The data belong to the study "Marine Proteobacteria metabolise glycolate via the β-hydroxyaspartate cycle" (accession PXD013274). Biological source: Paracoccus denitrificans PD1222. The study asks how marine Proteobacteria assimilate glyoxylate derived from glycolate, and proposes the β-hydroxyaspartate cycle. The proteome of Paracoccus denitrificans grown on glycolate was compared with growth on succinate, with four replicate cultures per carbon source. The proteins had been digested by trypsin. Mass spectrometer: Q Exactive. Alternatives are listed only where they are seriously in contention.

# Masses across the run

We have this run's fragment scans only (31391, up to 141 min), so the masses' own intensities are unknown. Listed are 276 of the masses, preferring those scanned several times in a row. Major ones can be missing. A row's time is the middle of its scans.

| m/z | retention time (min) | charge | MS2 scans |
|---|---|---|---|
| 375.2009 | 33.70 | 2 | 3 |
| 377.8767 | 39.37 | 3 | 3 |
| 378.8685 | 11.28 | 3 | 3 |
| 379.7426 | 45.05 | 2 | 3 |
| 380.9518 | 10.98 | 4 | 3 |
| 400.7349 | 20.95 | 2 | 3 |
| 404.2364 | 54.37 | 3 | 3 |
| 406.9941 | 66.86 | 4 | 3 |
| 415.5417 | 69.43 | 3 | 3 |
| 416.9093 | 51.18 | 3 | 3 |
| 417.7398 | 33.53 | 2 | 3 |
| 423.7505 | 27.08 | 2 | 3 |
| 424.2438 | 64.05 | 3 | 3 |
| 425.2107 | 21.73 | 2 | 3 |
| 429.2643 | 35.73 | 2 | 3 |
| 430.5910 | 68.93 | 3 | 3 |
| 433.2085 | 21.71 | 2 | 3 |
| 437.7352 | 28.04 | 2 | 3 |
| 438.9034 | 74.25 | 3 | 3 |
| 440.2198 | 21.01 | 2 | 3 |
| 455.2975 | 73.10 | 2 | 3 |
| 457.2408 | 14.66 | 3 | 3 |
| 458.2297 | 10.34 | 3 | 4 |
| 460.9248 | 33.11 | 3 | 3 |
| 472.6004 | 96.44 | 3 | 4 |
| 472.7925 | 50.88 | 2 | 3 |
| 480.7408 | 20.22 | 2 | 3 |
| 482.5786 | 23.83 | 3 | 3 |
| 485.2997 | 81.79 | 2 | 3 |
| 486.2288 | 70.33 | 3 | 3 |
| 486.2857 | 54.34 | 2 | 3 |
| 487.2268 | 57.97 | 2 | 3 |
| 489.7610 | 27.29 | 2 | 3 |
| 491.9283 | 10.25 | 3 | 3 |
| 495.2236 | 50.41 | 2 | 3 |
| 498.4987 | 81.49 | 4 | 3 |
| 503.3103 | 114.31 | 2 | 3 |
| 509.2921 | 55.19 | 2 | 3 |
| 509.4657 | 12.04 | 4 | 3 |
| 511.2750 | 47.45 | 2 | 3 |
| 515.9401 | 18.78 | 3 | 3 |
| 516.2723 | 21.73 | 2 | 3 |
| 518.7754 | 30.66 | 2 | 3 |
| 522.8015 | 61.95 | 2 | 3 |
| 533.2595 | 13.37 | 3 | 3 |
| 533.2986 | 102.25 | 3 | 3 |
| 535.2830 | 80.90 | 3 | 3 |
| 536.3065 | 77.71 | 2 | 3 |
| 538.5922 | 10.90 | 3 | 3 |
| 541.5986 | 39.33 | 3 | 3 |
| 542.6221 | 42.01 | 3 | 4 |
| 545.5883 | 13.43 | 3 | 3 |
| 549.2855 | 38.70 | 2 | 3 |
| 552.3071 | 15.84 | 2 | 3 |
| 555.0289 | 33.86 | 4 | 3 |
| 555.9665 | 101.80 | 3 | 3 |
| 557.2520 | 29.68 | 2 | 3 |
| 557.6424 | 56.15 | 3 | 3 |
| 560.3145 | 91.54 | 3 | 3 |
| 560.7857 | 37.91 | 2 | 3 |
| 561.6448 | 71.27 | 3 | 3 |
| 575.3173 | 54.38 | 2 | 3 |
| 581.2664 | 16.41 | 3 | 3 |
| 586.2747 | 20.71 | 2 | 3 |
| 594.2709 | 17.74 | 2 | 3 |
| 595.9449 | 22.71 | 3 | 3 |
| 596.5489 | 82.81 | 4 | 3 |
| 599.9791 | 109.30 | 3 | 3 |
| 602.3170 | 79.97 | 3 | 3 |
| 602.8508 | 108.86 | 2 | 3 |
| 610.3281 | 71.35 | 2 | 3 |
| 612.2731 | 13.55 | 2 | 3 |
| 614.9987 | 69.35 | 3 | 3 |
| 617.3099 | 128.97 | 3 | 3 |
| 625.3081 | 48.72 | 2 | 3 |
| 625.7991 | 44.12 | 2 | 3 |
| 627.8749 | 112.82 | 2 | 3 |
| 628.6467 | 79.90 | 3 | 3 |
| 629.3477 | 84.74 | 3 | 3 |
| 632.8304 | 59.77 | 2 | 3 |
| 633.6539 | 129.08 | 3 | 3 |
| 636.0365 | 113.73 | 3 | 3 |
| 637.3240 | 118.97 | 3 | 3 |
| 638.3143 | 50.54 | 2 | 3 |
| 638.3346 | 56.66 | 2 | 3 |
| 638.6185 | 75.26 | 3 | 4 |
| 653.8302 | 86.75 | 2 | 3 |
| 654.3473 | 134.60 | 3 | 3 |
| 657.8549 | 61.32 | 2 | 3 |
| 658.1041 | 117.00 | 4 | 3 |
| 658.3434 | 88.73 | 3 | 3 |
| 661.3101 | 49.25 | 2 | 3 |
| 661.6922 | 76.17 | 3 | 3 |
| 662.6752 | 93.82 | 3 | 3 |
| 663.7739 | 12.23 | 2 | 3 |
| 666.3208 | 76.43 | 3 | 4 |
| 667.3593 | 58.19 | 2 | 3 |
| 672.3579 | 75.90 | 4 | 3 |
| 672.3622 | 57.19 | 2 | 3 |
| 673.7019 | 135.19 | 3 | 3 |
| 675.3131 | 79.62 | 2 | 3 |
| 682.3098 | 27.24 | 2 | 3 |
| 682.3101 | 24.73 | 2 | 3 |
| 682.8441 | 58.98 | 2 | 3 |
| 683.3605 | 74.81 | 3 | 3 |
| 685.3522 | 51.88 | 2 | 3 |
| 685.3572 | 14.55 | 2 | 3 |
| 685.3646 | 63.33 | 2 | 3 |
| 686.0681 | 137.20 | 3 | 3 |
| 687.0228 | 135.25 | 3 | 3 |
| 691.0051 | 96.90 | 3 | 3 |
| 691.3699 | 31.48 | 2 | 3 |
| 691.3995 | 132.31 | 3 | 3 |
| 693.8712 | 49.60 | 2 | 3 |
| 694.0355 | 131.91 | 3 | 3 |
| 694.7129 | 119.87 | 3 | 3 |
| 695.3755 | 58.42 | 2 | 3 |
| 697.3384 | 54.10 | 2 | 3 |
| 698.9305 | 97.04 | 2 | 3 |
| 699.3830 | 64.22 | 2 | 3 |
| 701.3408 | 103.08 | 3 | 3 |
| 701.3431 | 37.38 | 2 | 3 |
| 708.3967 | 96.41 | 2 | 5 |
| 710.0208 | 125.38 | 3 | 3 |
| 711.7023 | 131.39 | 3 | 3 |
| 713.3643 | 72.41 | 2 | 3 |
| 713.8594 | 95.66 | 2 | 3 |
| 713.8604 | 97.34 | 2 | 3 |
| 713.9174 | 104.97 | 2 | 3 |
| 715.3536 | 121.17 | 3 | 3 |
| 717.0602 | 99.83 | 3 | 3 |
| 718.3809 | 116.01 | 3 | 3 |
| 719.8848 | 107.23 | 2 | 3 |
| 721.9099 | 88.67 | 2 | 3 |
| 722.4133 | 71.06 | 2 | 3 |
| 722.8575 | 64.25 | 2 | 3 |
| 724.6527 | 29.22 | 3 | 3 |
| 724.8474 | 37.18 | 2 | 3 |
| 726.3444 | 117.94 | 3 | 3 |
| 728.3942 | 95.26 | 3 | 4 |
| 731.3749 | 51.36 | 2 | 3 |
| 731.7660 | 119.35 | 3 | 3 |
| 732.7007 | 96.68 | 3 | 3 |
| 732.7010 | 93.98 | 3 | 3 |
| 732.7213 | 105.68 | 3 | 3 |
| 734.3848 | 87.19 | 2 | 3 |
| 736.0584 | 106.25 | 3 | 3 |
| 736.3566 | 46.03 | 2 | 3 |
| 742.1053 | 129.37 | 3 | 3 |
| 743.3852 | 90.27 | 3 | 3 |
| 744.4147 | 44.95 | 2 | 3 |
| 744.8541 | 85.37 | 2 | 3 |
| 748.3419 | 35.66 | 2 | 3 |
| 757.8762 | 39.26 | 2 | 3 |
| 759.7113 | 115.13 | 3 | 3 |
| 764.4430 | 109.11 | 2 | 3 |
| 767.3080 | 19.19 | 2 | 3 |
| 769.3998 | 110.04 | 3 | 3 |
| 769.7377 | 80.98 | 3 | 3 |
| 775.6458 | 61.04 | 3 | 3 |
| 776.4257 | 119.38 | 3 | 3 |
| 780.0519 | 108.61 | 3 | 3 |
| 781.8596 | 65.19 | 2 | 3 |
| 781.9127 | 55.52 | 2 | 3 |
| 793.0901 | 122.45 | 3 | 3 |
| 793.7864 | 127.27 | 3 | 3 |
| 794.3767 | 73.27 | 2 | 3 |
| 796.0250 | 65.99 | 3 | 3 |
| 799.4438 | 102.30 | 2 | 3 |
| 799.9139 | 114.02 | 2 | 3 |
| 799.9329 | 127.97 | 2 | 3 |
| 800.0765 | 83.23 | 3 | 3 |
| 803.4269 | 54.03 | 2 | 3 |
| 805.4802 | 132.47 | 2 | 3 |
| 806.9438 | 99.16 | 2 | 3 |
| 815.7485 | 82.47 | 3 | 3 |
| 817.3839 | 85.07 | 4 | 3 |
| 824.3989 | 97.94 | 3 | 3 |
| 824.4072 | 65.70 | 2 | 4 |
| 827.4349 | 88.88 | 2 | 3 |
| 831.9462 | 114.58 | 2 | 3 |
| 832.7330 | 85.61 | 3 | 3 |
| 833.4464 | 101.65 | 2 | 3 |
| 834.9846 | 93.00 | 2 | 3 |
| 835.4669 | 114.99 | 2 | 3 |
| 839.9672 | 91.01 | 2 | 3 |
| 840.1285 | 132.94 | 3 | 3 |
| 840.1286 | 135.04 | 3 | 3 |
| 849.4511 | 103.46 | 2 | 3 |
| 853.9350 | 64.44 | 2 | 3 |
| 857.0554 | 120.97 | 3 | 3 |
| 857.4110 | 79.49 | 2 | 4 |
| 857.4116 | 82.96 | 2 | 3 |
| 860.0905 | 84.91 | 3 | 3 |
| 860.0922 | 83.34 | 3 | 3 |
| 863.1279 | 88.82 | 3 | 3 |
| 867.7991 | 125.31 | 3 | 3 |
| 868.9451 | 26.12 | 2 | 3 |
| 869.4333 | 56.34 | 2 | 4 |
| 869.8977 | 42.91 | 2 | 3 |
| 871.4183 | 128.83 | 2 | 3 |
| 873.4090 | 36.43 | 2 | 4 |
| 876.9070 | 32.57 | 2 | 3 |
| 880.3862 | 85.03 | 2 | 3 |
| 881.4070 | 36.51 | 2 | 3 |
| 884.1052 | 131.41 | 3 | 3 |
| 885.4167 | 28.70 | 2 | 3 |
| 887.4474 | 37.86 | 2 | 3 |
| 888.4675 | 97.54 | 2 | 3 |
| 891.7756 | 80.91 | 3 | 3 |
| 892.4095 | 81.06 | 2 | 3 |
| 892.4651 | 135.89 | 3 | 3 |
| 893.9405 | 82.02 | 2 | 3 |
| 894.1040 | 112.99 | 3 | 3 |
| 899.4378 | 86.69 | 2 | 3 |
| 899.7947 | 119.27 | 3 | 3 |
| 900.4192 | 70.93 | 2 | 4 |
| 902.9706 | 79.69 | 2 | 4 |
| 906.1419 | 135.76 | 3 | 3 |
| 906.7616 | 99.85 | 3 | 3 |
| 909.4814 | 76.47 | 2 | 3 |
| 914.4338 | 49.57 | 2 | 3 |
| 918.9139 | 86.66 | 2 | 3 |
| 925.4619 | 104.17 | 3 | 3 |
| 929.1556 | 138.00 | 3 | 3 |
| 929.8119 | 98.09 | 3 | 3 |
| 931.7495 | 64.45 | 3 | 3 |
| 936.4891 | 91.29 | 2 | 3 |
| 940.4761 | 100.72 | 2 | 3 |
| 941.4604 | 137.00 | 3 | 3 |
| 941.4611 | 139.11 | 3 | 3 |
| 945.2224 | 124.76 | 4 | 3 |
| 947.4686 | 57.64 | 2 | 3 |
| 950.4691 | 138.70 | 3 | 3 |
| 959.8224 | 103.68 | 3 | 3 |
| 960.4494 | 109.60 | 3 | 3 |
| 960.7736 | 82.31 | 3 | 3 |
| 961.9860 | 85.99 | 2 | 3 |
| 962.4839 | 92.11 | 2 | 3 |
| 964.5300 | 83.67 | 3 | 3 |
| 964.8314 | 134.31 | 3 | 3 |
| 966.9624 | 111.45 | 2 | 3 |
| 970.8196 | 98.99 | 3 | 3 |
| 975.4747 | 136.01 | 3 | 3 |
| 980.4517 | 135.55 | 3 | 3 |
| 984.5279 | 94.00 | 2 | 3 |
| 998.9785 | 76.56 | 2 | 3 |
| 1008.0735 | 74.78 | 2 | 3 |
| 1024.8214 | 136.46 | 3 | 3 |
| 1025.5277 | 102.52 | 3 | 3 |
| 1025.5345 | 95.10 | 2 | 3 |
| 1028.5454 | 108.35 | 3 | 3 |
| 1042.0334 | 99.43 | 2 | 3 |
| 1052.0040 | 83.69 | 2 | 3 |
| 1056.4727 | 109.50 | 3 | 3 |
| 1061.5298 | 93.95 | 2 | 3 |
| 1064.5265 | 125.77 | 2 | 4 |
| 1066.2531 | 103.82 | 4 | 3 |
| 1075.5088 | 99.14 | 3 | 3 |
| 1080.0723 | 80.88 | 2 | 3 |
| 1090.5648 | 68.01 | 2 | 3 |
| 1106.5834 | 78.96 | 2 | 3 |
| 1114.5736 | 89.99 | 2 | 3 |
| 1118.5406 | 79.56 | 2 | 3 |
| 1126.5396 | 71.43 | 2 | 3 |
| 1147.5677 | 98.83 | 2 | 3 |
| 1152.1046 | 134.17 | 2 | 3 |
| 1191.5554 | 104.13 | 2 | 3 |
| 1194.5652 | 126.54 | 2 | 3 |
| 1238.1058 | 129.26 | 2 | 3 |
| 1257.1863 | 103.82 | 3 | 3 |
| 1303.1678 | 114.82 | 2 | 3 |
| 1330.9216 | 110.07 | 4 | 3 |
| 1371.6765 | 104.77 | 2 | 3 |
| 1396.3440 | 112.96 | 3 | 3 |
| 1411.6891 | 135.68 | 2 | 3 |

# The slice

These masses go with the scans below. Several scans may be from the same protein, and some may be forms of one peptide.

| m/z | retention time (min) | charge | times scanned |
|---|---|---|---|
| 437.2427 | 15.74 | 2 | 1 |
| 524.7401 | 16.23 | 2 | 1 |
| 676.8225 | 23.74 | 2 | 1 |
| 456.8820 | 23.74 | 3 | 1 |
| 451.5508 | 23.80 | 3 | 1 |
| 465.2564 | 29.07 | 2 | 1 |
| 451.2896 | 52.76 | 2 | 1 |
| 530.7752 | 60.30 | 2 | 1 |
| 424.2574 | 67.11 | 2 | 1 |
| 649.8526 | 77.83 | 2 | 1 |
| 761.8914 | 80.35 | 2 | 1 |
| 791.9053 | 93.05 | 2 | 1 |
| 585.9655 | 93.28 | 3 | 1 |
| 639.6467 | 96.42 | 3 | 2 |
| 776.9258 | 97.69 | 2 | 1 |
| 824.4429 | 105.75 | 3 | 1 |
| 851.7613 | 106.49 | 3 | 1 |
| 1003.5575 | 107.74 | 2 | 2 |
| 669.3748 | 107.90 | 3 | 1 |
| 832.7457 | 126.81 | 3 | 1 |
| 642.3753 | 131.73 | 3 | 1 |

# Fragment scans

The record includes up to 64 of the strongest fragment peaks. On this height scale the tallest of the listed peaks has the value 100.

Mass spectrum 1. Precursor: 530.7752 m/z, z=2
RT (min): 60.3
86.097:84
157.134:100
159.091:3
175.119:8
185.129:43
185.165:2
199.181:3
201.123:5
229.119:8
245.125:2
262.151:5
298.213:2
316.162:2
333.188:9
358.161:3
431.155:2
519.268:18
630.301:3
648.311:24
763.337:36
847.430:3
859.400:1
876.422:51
Match: AILDEWASR [confident]
Protein: Metallopeptidase family protein (Pden_0883, A1B0F0)
Ion assignments: imm L/I at 86.097; a2+ at 157.134; imm W at 159.091; y1+ at 175.119; b2+ at 185.129; int LD-CO at 201.123; int LD at 229.119; y2-NH3+ at 245.125; y2+ at 262.151; b3+ at 298.213; y3-NH3+ at 316.162; y3+ at 333.188; int LDE at 358.161; int DEW at 431.155; y4+ at 519.268; y5-H2O+ at 630.301; y5+ at 648.311; y6+ at 763.337; y7-NH3+ at 859.400; y7+ at 876.422

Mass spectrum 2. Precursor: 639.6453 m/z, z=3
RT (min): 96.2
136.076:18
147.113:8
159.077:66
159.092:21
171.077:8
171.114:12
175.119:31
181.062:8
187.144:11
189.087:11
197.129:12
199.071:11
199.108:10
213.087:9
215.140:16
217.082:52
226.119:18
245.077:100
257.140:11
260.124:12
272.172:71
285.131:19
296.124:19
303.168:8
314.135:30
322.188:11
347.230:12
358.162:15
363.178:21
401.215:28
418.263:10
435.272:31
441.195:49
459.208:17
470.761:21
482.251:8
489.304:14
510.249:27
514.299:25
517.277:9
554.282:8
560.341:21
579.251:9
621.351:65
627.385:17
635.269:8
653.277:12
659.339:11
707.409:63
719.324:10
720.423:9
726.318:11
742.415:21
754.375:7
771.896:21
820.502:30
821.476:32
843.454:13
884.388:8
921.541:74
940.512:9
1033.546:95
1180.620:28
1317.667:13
Match: SATDPQHFPDTVWLFR [confident]
Protein: Metallopeptidase family protein (Pden_0883, A1B0F0)
Ion assignments: b2+ at 159.077; imm W at 159.092; y1+ at 175.119; b3+ at 260.124; int TDP-H2O at 296.124; int TDP at 314.135; y2+ at 322.188; int PQH at 363.178; y3+ at 435.272; int PQHF at 510.249; y8++ at 517.277; y4+ at 621.351; y10++ at 659.339; y5+ at 720.423; y12++ at 771.896; y6+ at 821.476; b8+ at 884.388; y8+ at 1033.546; y9+ at 1180.620; y10+ at 1317.667

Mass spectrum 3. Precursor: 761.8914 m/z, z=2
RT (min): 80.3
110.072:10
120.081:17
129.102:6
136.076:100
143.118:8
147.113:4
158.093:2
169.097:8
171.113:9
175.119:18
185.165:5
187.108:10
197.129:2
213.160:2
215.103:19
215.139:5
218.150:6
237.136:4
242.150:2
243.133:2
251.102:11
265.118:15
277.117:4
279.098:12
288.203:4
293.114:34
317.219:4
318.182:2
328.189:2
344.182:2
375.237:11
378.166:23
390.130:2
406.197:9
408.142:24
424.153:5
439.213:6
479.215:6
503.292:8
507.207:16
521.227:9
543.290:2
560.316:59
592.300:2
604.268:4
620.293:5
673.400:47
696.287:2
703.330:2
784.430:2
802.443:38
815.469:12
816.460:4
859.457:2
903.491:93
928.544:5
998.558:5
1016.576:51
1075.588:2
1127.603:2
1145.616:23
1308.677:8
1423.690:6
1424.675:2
Match: VDYELTELGQSLR [confident]
Protein: Transcriptional regulator, HxlR family (Pden_4164, A1B9N4)
Ion assignments: imm Y at 136.076; int LG-CO at 143.118; y1-NH3+ at 158.093; int LG at 171.113; y1+ at 175.119; a2+ at 187.108; int LT-H2O at 197.129; b2+ at 215.103; int LT at 215.139; int EL at 243.133; int DY-CO at 251.102; int YE-CO at 265.118; int DY at 279.098; y2+ at 288.203; int YE at 293.114; int ELT at 344.182; y3+ at 375.237; b3+ at 378.166; int DYE-H2O at 390.130; int YEL at 406.197; int DYE at 408.142; a4+ at 479.215; y4+ at 503.292; b4+ at 507.207; int DYEL at 521.227; y5-NH3+ at 543.290; y5+ at 560.316; a5+ at 592.300; b5+ at 620.293; y6+ at 673.400; b6-H2O+ at 703.330; y7-H2O+ at 784.430; y7+ at 802.443; y8+ at 903.491; y9-H2O+ at 998.558; y9+ at 1016.576; y10-H2O+ at 1127.603; y10+ at 1145.616; y11+ at 1308.677

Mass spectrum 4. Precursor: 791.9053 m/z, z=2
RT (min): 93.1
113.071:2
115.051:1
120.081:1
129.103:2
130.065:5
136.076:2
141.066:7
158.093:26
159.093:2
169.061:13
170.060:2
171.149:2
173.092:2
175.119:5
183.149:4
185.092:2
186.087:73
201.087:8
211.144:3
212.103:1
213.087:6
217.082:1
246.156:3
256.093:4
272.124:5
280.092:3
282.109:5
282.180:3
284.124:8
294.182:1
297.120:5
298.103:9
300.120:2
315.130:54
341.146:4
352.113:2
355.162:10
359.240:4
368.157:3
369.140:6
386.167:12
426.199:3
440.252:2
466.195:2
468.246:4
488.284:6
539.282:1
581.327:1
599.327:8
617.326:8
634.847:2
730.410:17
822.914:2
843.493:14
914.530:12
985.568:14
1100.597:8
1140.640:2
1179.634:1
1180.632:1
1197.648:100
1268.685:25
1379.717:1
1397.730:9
Match: NAEAPDAAIIEELAR [confident]
Protein: Metallopeptidase family protein (Pden_0883, A1B0F0)
Ion assignments: a2+ at 158.093; b2-NH3+ at 169.061; int AE-CO at 173.092; y1+ at 175.119; int PD-CO at 185.092; b2+ at 186.087; int AE at 201.087; int PD at 213.087; y2+ at 246.156; int AEA at 272.124; int APD at 284.124; b3-H2O+ at 297.120; b3-NH3+ at 298.103; b3+ at 315.130; int APDA at 355.162; y3+ at 359.240; b4-H2O+ at 368.157; b4-NH3+ at 369.140; b4+ at 386.167; b5-NH3+ at 466.195; int PDAAI at 468.246; y4+ at 488.284; int PDAAII at 581.327; y11++ at 599.327; y5+ at 617.326; y12++ at 634.847; y6+ at 730.410; y7+ at 843.493; y8+ at 914.530; y9+ at 985.568; y10+ at 1100.597; y11-H2O+ at 1179.634; y11-NH3+ at 1180.632; y11+ at 1197.648; y12+ at 1268.685; y13-H2O+ at 1379.717; y13+ at 1397.730

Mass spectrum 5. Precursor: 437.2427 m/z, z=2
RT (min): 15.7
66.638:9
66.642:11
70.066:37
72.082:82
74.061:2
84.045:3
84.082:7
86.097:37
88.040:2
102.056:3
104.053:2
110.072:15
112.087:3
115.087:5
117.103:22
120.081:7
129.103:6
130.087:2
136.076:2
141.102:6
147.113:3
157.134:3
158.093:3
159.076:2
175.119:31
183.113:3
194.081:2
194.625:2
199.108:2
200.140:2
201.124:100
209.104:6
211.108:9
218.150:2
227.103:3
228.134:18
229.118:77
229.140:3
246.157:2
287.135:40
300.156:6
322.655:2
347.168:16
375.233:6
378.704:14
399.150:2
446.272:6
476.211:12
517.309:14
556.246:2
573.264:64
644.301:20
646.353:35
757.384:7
Match: VQEAASLR [fairly confident]
Protein: Plasmid stabilization system (Pden_3065, A1B6K2)
Ion assignments: imm V at 72.082; imm E-H2O at 84.045; imm L/I at 86.097; imm E at 102.056; imm R-NH3 at 112.087; y1-NH3+ at 158.093; y1+ at 175.119; a2+ at 200.140; b2-NH3+ at 211.108; b2+ at 228.134; y3+ at 375.233; y7-H2O++ at 378.704; y4+ at 446.272; y5+ at 517.309; y6+ at 646.353; y7-NH3+ at 757.384

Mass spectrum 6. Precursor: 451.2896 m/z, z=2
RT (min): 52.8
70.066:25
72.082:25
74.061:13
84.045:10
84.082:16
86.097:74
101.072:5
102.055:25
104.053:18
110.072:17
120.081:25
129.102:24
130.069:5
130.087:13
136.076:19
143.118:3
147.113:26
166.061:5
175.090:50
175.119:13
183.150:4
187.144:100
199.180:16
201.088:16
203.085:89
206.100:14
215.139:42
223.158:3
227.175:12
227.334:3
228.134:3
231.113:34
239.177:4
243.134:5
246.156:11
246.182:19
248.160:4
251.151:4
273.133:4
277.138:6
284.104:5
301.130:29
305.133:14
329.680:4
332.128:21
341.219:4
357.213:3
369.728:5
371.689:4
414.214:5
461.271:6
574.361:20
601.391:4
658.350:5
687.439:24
Match: TLILNVTK [confident]
Protein: Serine acetyltransferase (Pden_1293, A1B1K4)
Ion assignments: imm V at 72.082; a1+ at 74.061; imm K-NH3 at 84.082; imm L/I at 86.097; y1-H2O+ at 129.102; y1-NH3+ at 130.087; y1+ at 147.113; a2+ at 187.144; b2+ at 215.139; y2+ at 248.160; int ILN at 341.219; y4+ at 461.271; y5+ at 574.361; y6+ at 687.439

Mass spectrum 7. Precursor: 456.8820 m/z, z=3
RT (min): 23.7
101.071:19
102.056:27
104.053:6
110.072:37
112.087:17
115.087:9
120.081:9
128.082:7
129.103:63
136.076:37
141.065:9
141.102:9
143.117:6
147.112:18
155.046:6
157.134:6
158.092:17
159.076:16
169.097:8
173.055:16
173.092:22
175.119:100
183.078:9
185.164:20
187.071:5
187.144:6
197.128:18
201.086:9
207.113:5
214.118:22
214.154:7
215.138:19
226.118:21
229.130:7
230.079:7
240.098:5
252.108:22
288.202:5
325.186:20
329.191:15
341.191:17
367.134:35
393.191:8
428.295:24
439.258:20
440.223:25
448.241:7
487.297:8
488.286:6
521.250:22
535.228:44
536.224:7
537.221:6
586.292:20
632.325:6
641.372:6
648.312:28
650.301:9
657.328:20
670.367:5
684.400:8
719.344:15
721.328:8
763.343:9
Match: NHDPALAEQAM(ox)R [confident]
Protein: Transcriptional regulator, GntR family (Pden_5067, A1BC83)
Ion assignments: imm Q at 101.071; imm E at 102.056; imm M at 104.053; imm H at 110.072; imm R-NH3 at 112.087; y1-NH3+ at 158.092; y1+ at 175.119; b2+ at 252.108; y3-CH4SO+ at 329.191; b3+ at 367.134; y3+ at 393.191; y4+ at 521.250; b5+ at 535.228; y5-CH4SO+ at 586.292; b6+ at 648.312; y5+ at 650.301; y6-CH4SO+ at 657.328; b7+ at 719.344; y6+ at 721.328

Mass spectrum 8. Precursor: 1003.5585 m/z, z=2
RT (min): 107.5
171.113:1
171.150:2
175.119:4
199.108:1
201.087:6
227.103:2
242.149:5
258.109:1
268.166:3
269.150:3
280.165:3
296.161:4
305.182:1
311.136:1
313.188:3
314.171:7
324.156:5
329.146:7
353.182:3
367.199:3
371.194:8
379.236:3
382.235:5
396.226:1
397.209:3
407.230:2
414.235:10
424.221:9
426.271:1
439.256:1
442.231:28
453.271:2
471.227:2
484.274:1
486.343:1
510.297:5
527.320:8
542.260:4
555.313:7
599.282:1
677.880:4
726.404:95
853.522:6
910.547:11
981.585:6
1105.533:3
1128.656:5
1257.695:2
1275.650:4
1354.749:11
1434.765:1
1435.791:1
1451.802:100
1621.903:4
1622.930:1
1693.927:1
Match: EAIAGLPPEFAGPAAQVVLR [confident]
Protein: Metallopeptidase family protein (Pden_0883, A1B0F0)
Ion assignments: int GL at 171.113; y1+ at 175.119; int PE-CO at 199.108; b2+ at 201.087; int PE at 227.103; int IAG at 242.149; int GLP at 268.166; b3-H2O+ at 296.161; int AIAG at 313.188; b3+ at 314.171; int PPE at 324.156; b4-H2O+ at 367.199; a5+ at 414.235; b5-H2O+ at 424.221; b5+ at 442.231; int PPEF at 471.227; y4+ at 486.343; a6+ at 527.320; int PPEFA at 542.260; b6+ at 555.313; int PPEFAG at 599.282; y13++ at 677.880; y14++ at 726.404; y8+ at 853.522; y9+ at 910.547; y10+ at 981.585; y11+ at 1128.656; y12+ at 1257.695; y13+ at 1354.749; y14-NH3+ at 1434.765; y14+ at 1451.802; y16+ at 1621.903

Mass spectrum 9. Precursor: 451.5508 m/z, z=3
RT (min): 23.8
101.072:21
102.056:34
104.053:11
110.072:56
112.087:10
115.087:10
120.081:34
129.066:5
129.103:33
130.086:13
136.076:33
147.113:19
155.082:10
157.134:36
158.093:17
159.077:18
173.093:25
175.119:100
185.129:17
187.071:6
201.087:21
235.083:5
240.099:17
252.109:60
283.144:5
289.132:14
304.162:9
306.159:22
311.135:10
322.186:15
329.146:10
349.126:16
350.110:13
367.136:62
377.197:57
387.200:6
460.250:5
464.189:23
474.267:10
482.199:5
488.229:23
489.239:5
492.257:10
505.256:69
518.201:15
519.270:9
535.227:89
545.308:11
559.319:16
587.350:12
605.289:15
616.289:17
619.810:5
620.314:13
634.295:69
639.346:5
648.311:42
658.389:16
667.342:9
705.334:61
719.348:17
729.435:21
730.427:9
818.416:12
Relative to scan 7, this peptide measures about 15.99 Da lighter. The peaks in common include that scan's b2+, b3+, b5+, b6+, b7+ and y1+. Moved by the same mass: that scan's y3+ to 377.197, y4+ to 505.256, y5+ to 634.295, y6+ to 705.334.
Match: NHDPALAEQAMR [confident]
Protein: Transcriptional regulator, GntR family (Pden_5067, A1BC83)
Ion assignments: imm Q at 101.072; imm E at 102.056; imm M at 104.053; imm H at 110.072; imm R-NH3 at 112.087; int AL-CO at 157.134; y1-NH3+ at 158.093; int AE-CO at 173.093; y1+ at 175.119; int AL at 185.129; int AE at 201.087; b2-NH3+ at 235.083; b2+ at 252.109; y2-NH3+ at 289.132; y2+ at 306.159; int AEQ-H2O at 311.135; int AEQ at 329.146; b3-H2O+ at 349.126; b3-NH3+ at 350.110; b3+ at 367.136; y3+ at 377.197; b4+ at 464.189; y4-NH3+ at 488.229; y4+ at 505.256; b5-NH3+ at 518.201; b5+ at 535.227; y5-H2O+ at 616.289; a6+ at 620.314; y5+ at 634.295; b6+ at 648.311; y6+ at 705.334; b7+ at 719.348; y7+ at 818.416

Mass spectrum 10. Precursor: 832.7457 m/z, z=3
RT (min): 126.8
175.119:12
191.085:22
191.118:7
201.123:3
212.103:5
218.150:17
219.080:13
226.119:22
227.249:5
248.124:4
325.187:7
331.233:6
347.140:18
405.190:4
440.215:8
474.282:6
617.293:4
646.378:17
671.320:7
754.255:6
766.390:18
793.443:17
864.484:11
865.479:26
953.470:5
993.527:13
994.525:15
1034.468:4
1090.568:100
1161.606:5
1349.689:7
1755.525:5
Match: SMQPNIDFTLSTAPQVYEWLR [confident]
Protein: Transcriptional regulator, GntR family (Pden_5067, A1BC83)
Ion assignments: y1+ at 175.119; a2+ at 191.085; int LS at 201.123; int PN at 212.103; b2+ at 219.080; int QP at 226.119; int PNI at 325.187; b3+ at 347.140; int PNID at 440.215; y3+ at 474.282; int PQVYE at 617.293; b6+ at 671.320; y5+ at 766.390; y7+ at 993.527; y7+ isotope at 994.525; b9+ at 1034.468; y8+ at 1090.568; y9+ at 1161.606; y11+ at 1349.689

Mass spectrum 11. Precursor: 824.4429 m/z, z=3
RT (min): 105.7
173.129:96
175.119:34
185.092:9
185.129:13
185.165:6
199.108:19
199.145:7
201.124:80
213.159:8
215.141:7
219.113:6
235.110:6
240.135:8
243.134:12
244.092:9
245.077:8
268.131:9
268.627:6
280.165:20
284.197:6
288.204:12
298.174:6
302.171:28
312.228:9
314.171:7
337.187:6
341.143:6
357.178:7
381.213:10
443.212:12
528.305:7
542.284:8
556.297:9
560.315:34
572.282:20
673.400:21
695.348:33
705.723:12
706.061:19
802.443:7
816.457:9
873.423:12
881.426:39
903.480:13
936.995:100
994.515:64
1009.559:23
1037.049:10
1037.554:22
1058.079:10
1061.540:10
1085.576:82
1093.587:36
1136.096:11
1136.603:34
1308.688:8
Relative to scan 3, the neutral mass is about 948.54 Da heavier. The peaks in common include scan 3's y1+, y2+, y5+, y6+, y7+, y8+ and y11+.
Match: TVTPSIPPRVDYELTELGQSLR [confident]
Protein: Transcriptional regulator, HxlR family (Pden_4164, A1B9N4)
Ion assignments: a2+ at 173.129; y1+ at 175.119; int PS at 185.092; int TP at 199.108; b2+ at 201.124; int LT at 215.141; int EL at 243.134; int VTP-H2O at 280.165; y2+ at 288.204; int VTP at 298.174; b3+ at 302.171; b4-H2O+ at 381.213; y5+ at 560.315; y6+ at 673.400; y7+ at 802.443; y8+ at 903.480; y16++ at 936.995; y18++ at 1037.049; y18++ isotope at 1037.554; y19++ at 1085.576; y20++ at 1136.096; y11+ at 1308.688

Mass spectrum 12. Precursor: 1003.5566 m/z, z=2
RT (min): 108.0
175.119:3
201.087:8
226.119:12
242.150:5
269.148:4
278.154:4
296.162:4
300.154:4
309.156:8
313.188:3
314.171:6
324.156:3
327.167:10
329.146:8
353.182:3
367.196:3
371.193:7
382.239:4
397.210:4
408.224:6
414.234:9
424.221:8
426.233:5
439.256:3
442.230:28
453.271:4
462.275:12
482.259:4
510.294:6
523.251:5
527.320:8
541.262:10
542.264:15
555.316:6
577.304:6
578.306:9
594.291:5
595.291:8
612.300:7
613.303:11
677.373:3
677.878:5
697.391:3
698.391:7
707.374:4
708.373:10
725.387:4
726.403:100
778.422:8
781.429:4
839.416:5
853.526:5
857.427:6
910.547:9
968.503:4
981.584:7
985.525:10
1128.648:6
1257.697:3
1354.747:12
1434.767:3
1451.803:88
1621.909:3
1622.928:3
The same precursor as scan 8. Recurring here: scan 8's y10+, y11+, y12+, y13+, y13++, y14+, y14++ and y16+.
Match: EAIAGLPPEFAGPAAQVVLR [confident]
Protein: Metallopeptidase family protein (Pden_0883, A1B0F0)
Ion assignments: y1+ at 175.119; b2+ at 201.087; int AGP at 226.119; int IAG at 242.150; b3-H2O+ at 296.162; int AIAG at 313.188; b3+ at 314.171; int PPE at 324.156; b4-H2O+ at 367.196; a5+ at 414.234; b5-H2O+ at 424.221; b5+ at 442.230; a6+ at 527.320; int PPEFA at 542.264; b6+ at 555.316; y13++ at 677.878; y14++ at 726.403; y8+ at 853.526; y9+ at 910.547; y10+ at 981.584; y11+ at 1128.648; y12+ at 1257.697; y13+ at 1354.747; y14-NH3+ at 1434.767; y14+ at 1451.803; y16+ at 1621.909

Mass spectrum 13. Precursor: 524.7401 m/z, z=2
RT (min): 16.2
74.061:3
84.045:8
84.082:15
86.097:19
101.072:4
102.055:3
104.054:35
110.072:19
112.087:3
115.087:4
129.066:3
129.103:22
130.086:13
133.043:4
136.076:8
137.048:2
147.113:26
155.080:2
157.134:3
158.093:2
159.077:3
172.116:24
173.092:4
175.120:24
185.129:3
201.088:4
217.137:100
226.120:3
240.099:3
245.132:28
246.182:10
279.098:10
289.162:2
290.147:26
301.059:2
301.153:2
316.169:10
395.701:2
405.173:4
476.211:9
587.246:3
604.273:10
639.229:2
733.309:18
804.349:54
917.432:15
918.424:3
Match: MLAEQADDR [confident]
Protein: Transcriptional regulator, GntR family (Pden_5067, A1BC83)
Ion assignments: imm E-H2O at 84.045; imm L/I at 86.097; imm Q at 101.072; imm E at 102.055; imm M at 104.054; imm R-NH3 at 112.087; int LA-CO at 157.134; y1-NH3+ at 158.093; int AE-CO at 173.092; y1+ at 175.120; int LA at 185.129; int AE at 201.088; a2+ at 217.137; b2+ at 245.132; y2+ at 290.147; b3+ at 316.169; y3+ at 405.173; y4+ at 476.211; y5-NH3+ at 587.246; y5+ at 604.273; y6+ at 733.309; y7+ at 804.349; y8+ at 917.432

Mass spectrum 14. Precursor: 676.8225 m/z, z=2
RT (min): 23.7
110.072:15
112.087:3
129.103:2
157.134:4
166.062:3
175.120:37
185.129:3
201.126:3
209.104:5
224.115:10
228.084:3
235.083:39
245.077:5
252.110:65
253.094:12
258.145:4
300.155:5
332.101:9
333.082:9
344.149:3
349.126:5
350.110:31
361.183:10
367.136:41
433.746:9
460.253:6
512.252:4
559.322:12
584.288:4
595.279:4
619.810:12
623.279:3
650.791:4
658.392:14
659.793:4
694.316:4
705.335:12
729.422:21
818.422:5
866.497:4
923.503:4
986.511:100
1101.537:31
Same neutral mass as scan 9, at another charge and at about the same time. Recurring here: that scan's b2+, b3+, y1+, y6+ and y7+.
Match: NHDPALAEQAMR [confident]
Protein: Transcriptional regulator, GntR family (Pden_5067, A1BC83)
Ion assignments: imm H at 110.072; imm R-NH3 at 112.087; y1+ at 175.120; a2+ at 224.115; b2-NH3+ at 235.083; b2+ at 252.110; int HD at 253.094; b3-H2O+ at 349.126; b3-NH3+ at 350.110; b3+ at 367.136; y6+ at 705.335; y7+ at 818.422; y9+ at 986.511; y10+ at 1101.537
Likely interfering peptide: LADEGHAVVVADR, 2+, precursor 676.35. Ions: b2+ at 185.129; b3+ at 300.155; y3+ at 361.183; y4+ at 460.253; y5+ at 559.322; b6+ at 623.279; y6+ at 658.392; b7+ at 694.316; y7+ at 729.422; y9+ at 923.503

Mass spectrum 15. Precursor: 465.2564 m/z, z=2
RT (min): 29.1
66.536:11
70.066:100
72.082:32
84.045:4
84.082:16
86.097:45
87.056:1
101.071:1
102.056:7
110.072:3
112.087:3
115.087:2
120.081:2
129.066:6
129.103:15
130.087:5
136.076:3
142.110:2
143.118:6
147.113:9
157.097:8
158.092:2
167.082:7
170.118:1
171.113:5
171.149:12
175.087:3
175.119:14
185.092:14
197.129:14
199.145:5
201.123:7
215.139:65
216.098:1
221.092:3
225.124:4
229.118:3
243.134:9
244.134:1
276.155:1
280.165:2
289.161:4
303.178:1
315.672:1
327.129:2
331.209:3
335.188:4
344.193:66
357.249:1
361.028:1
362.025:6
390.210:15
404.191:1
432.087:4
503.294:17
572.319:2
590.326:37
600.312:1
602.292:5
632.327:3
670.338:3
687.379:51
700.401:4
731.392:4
Match: EIPSISQR [confident]
Protein: Transcriptional regulator, HxlR family (Pden_4164, A1B9N4)
Ion assignments: imm P at 70.066; imm E-H2O at 84.045; imm L/I at 86.097; imm Q at 101.071; a1+ at 102.056; imm R-NH3 at 112.087; int PS-CO at 157.097; y1-NH3+ at 158.092; int PS-H2O at 167.082; y1+ at 175.119; int PS at 185.092; int SI at 201.123; a2+ at 215.139; int SQ at 216.098; b2-H2O+ at 225.124; b2+ at 243.134; y2+ at 303.178; y6-H2O++ at 335.188; y6++ at 344.193; y3+ at 390.210; y4+ at 503.294; y5-H2O+ at 572.319; y5+ at 590.326; y6+ at 687.379

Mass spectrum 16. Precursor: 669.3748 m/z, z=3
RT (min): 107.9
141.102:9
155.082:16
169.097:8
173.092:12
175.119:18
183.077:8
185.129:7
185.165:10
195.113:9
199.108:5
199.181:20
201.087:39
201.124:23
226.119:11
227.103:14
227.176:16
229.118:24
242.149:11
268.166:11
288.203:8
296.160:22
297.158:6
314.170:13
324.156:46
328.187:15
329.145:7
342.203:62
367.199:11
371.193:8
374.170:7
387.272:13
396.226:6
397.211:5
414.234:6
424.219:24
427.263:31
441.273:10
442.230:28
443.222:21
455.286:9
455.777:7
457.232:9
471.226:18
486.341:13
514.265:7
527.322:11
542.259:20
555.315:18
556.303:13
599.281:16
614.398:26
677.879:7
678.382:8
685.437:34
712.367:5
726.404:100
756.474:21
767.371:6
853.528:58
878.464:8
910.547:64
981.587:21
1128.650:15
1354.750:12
The same neutral mass as scan 8, in a different charge state and at about the same time. Shared peaks include that scan's y4+, y8+, y9+, y10+, y11+, y13+, y13++ and y14++.
Match: EAIAGLPPEFAGPAAQVVLR [confident]
Protein: Metallopeptidase family protein (Pden_0883, A1B0F0)
Ion assignments: int PA-CO at 141.102; int GP at 155.082; int PA at 169.097; a2+ at 173.092; y1+ at 175.119; b2-H2O+ at 183.077; int AI at 185.129; int PP at 195.113; int PE-CO at 199.108; b2+ at 201.087; int AGP at 226.119; int PE at 227.103; int IAG at 242.149; int GLP at 268.166; y2+ at 288.203; b3-H2O+ at 296.160; int AGPA at 297.158; b3+ at 314.170; int PPE at 324.156; b4-H2O+ at 367.199; int PEF at 374.170; y3+ at 387.272; a5+ at 414.234; b5-H2O+ at 424.219; y8++ at 427.263; b5+ at 442.230; y9++ at 455.777; int PPEF at 471.226; y4+ at 486.341; a6+ at 527.322; int PPEFA at 542.259; b6+ at 555.315; int PPEFAG at 599.281; y5+ at 614.398; y13++ at 677.879; y13++ isotope at 678.382; y6+ at 685.437; y14++ at 726.404; y7+ at 756.474; y8+ at 853.528; b9+ at 878.464; y9+ at 910.547; y10+ at 981.587; y11+ at 1128.650; y13+ at 1354.750

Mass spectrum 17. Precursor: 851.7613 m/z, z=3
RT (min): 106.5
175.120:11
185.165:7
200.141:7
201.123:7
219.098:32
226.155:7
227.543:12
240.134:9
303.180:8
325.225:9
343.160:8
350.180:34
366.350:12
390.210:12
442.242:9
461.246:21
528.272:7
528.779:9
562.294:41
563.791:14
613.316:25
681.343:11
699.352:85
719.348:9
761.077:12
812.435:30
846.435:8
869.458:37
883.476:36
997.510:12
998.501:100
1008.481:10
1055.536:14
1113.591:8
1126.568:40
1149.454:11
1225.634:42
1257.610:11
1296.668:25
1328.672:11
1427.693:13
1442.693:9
Match: KPVC(cam)ALAEWAMANIDAIHTAQSR [confident]
Protein: Transcriptional regulator, HxlR family (Pden_4164, A1B9N4)
Ion assignments: y1+ at 175.120; b2+ at 226.155; b3+ at 325.225; int NID at 343.160; y6++ at 350.180; y3+ at 390.210; y8++ at 442.242; y4+ at 461.246; b9++ at 528.272; y5+ at 562.294; b10++ at 563.791; y11++ at 613.316; y6-H2O+ at 681.343; y6+ at 699.352; y7+ at 812.435; b8+ at 869.458; y8+ at 883.476; y9+ at 998.501; b9+ at 1055.536; b10+ at 1126.568; y11+ at 1225.634; b11+ at 1257.610; y12+ at 1296.668; y13+ at 1427.693; b13+ at 1442.693

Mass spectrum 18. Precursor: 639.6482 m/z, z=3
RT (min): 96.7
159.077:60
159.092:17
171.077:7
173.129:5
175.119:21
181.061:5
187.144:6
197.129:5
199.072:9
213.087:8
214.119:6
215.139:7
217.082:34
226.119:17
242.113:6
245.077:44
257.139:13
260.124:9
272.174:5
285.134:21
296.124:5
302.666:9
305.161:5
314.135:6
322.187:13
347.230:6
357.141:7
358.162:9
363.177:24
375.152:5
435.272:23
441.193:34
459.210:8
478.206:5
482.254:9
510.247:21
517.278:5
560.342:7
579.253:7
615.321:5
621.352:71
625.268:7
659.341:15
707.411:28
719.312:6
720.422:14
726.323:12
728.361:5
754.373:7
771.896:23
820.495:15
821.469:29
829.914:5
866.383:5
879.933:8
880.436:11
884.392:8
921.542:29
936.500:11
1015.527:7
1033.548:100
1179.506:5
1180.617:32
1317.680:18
The same precursor as scan 2. The peaks in common include that scan's y5+, y6+, y8+, y8++, y9+, y10+, y10++ and y12++.
Match: SATDPQHFPDTVWLFR [confident]
Protein: Metallopeptidase family protein (Pden_0883, A1B0F0)
Ion assignments: b2+ at 159.077; imm W at 159.092; y1+ at 175.119; int TD-H2O at 199.072; int DP at 213.087; int TD at 217.082; int PQ at 226.119; b3-H2O+ at 242.113; int HF-CO at 257.139; b3+ at 260.124; int HF at 285.134; int TDP-H2O at 296.124; y4-NH3++ at 302.666; y2-NH3+ at 305.161; int TDP at 314.135; y2+ at 322.187; b4-H2O+ at 357.141; int PQH at 363.177; b4+ at 375.152; y3+ at 435.272; int DPQH at 478.206; int PQHF at 510.247; y8++ at 517.278; y4+ at 621.352; y10++ at 659.341; b7-H2O+ at 719.312; y5+ at 720.422; y12++ at 771.896; y6+ at 821.469; b8-H2O+ at 866.383; y14++ at 879.933; y14++ isotope at 880.436; b8+ at 884.392; y7+ at 936.500; y8+ at 1033.548; b11-H2O+ at 1179.506; y9+ at 1180.617; y10+ at 1317.680

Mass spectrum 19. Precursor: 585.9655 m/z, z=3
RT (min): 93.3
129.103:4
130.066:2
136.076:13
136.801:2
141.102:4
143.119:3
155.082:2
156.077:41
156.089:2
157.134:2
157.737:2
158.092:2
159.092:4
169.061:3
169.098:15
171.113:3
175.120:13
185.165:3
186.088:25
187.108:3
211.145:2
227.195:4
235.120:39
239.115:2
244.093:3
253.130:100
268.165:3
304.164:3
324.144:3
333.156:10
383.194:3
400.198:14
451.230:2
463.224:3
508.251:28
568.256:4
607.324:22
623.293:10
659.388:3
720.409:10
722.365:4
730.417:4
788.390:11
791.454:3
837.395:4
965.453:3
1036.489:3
Match: WHADIVDQALVGFER [confident]
Protein: 6,7-dimethyl-8-ribityllumazine synthase (ribH, A1BB46)
Ion assignments: y1-NH3+ at 158.092; imm W at 159.092; y1+ at 175.120; y2+ at 304.164; b2+ at 324.144; y3+ at 451.230; y4+ at 508.251; y5+ at 607.324; b5+ at 623.293; y6+ at 720.409; b6+ at 722.365; y7+ at 791.454; b7+ at 837.395; b8+ at 965.453; b9+ at 1036.489

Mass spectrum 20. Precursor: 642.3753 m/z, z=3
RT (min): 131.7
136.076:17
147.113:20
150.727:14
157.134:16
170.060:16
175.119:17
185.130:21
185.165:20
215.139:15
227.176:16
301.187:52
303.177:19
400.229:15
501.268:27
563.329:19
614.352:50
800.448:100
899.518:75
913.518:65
Match: IGDKWSLLIVSVLAEGPK [fairly confident]
Protein: Transcriptional regulator, HxlR family (Pden_4164, A1B9N4)
Ion assignments: y1+ at 147.113; int LA-CO at 157.134; int LA at 185.130; int LL at 227.176; y3+ at 301.187; y5+ at 501.268; b10++ at 563.329; y6+ at 614.352; y8+ at 800.448; y9+ at 899.518; b8+ at 913.518

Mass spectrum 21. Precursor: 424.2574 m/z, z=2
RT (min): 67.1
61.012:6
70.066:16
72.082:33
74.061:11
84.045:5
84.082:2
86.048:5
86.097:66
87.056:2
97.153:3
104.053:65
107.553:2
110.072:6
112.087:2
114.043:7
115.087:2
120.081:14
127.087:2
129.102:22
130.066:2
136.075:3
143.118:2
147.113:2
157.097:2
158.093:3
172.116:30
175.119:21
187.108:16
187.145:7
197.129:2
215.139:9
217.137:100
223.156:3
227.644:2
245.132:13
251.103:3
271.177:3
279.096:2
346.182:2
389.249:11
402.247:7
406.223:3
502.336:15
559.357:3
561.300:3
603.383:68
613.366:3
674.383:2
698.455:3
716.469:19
Match: MLTLTLR [confident]
Protein: Transcriptional regulator, HxlR family (Pden_4164, A1B9N4)
Ion assignments: imm T at 74.061; imm L/I at 86.097; imm M at 104.053; imm R-NH3 at 112.087; y1-NH3+ at 158.093; y1+ at 175.119; int LT-CO at 187.145; int LT-H2O at 197.129; int LT at 215.139; a2+ at 217.137; b2+ at 245.132; y2-NH3+ at 271.177; b3+ at 346.182; y3+ at 389.249; y4+ at 502.336; y5+ at 603.383; y6-H2O+ at 698.455; y6+ at 716.469

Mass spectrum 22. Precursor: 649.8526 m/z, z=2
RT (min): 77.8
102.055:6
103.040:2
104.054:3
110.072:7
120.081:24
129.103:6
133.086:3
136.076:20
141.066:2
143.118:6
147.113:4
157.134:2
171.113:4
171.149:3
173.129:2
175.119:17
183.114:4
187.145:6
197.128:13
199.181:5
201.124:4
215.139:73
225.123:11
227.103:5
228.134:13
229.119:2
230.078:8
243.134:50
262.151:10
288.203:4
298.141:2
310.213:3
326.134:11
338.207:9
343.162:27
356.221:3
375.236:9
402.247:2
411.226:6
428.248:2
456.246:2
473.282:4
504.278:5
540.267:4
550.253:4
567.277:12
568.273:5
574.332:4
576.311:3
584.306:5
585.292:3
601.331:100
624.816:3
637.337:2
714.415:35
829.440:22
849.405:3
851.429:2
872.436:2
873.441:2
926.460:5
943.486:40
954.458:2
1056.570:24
Match: ELLNDLPEISR [confident]
Protein: Transcriptional regulator, GntR family (Pden_5067, A1BC83)
Ion assignments: a1+ at 102.055; int IS-CO at 173.129; y1+ at 175.119; int IS-H2O at 183.114; int IS at 201.124; a2+ at 215.139; b2-H2O+ at 225.123; int PE at 227.103; int LN at 228.134; int DL at 229.119; int ND at 230.078; b2+ at 243.134; y2+ at 262.151; b3-H2O+ at 338.207; int LND at 343.162; b3+ at 356.221; y3+ at 375.236; int LLND at 456.246; y4+ at 504.278; b5-H2O+ at 567.277; y5-NH3+ at 584.306; b5+ at 585.292; y5+ at 601.331; y6+ at 714.415; y7+ at 829.440; y8-NH3+ at 926.460; y8+ at 943.486; y9+ at 1056.570

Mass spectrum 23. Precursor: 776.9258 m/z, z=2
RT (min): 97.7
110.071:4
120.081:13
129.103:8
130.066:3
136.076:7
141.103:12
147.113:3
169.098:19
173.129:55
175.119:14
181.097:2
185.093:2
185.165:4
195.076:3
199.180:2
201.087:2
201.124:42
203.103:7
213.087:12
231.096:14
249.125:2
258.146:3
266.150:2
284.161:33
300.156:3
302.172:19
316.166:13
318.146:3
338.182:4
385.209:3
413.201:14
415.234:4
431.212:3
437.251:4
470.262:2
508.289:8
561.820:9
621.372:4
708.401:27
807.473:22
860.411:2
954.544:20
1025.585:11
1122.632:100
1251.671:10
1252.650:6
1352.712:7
Match: SLTEPAFVSLAVYR [confident]
Protein: Serine acetyltransferase (Pden_1293, A1B1K4)
Ion assignments: imm F at 120.081; imm Y at 136.076; int PA-CO at 141.103; int PA at 169.098; a2+ at 173.129; y1+ at 175.119; b2+ at 201.124; int TE-CO at 203.103; int TE-H2O at 213.087; int TE at 231.096; b3-H2O+ at 284.161; b3+ at 302.172; int PAF at 316.166; y2+ at 338.182; b4-H2O+ at 413.201; int PAFV at 415.234; b4+ at 431.212; y3+ at 437.251; y4+ at 508.289; y10++ at 561.820; y5+ at 621.372; y6+ at 708.401; y7+ at 807.473; y8+ at 954.544; y9+ at 1025.585; y10+ at 1122.632; y11+ at 1251.671; y12+ at 1352.712

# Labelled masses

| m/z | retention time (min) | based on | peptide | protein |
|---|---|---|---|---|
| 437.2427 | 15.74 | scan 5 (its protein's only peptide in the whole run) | VQEAASLR | Plasmid stabilization system (A1B6K2) (rests on one peptide) |
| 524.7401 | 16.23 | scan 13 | MLAEQADDR | Transcriptional regulator, GntR family (A1BC83) |
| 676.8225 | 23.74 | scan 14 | NHDPALAEQAMR | Transcriptional regulator, GntR family (A1BC83) |
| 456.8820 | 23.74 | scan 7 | NHDPALAEQAM(ox)R | Transcriptional regulator, GntR family (A1BC83) |
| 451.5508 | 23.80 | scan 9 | NHDPALAEQAMR | Transcriptional regulator, GntR family (A1BC83) |
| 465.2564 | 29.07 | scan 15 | EIPSISQR | Transcriptional regulator, HxlR family (A1B9N4) |
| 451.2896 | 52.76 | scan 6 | TLILNVTK | Serine acetyltransferase (A1B1K4) |
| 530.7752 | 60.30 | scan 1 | AILDEWASR | Metallopeptidase family protein (A1B0F0) |
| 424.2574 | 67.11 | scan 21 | MLTLTLR | Transcriptional regulator, HxlR family (A1B9N4) |
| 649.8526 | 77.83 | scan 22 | ELLNDLPEISR | Transcriptional regulator, GntR family (A1BC83) |
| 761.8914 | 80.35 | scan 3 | VDYELTELGQSLR | Transcriptional regulator, HxlR family (A1B9N4) |
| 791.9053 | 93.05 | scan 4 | NAEAPDAAIIEELAR | Metallopeptidase family protein (A1B0F0) |
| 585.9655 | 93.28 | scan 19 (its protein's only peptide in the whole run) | WHADIVDQALVGFER | ribH (rests on one peptide) |
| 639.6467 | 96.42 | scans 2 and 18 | SATDPQHFPDTVWLFR | Metallopeptidase family protein (A1B0F0) |
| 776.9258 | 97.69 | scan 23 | SLTEPAFVSLAVYR | Serine acetyltransferase (A1B1K4) |
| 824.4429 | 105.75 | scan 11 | TVTPSIPPRVDYELTELGQSLR | Transcriptional regulator, HxlR family (A1B9N4) |
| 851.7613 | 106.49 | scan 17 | KPVC(cam)ALAEWAMANIDAIHTAQSR | Transcriptional regulator, HxlR family (A1B9N4) |
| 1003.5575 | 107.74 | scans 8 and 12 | EAIAGLPPEFAGPAAQVVLR | Metallopeptidase family protein (A1B0F0) |
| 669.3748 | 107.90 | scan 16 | EAIAGLPPEFAGPAAQVVLR | Metallopeptidase family protein (A1B0F0) |
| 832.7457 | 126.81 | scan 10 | SMQPNIDFTLSTAPQVYEWLR | Transcriptional regulator, GntR family (A1BC83) |
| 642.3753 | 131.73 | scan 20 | IGDKWSLLIVSVLAEGPK | Transcriptional regulator, HxlR family (A1B9N4) |

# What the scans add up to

- Scans 1, 2, 4, 8, 12, 16 and 18: 4 peptides of Metallopeptidase family protein (Pden_0883, A1B0F0). These scans cover residues 6-40, 74-89 and 91-99 of its 135 residues.
- Scans 3, 11, 15, 17, 20 and 21: 6 peptides of Transcriptional regulator, HxlR family (Pden_4164, A1B9N4). These scans cover residues 19-36, 44-58 and 69-113 of its 122 residues.
- Scans 6 and 23: 2 peptides of Serine acetyltransferase (Pden_1293, A1B1K4). These scans cover residues 17-30 and 56-63 of its 180 residues.
- Scans 7, 9, 10, 13, 14 and 22: 4 peptides of Transcriptional regulator, GntR family (Pden_5067, A1BC83). These scans cover residues 2-22, 100-108, 192-203 and 208-218 of its 226 residues.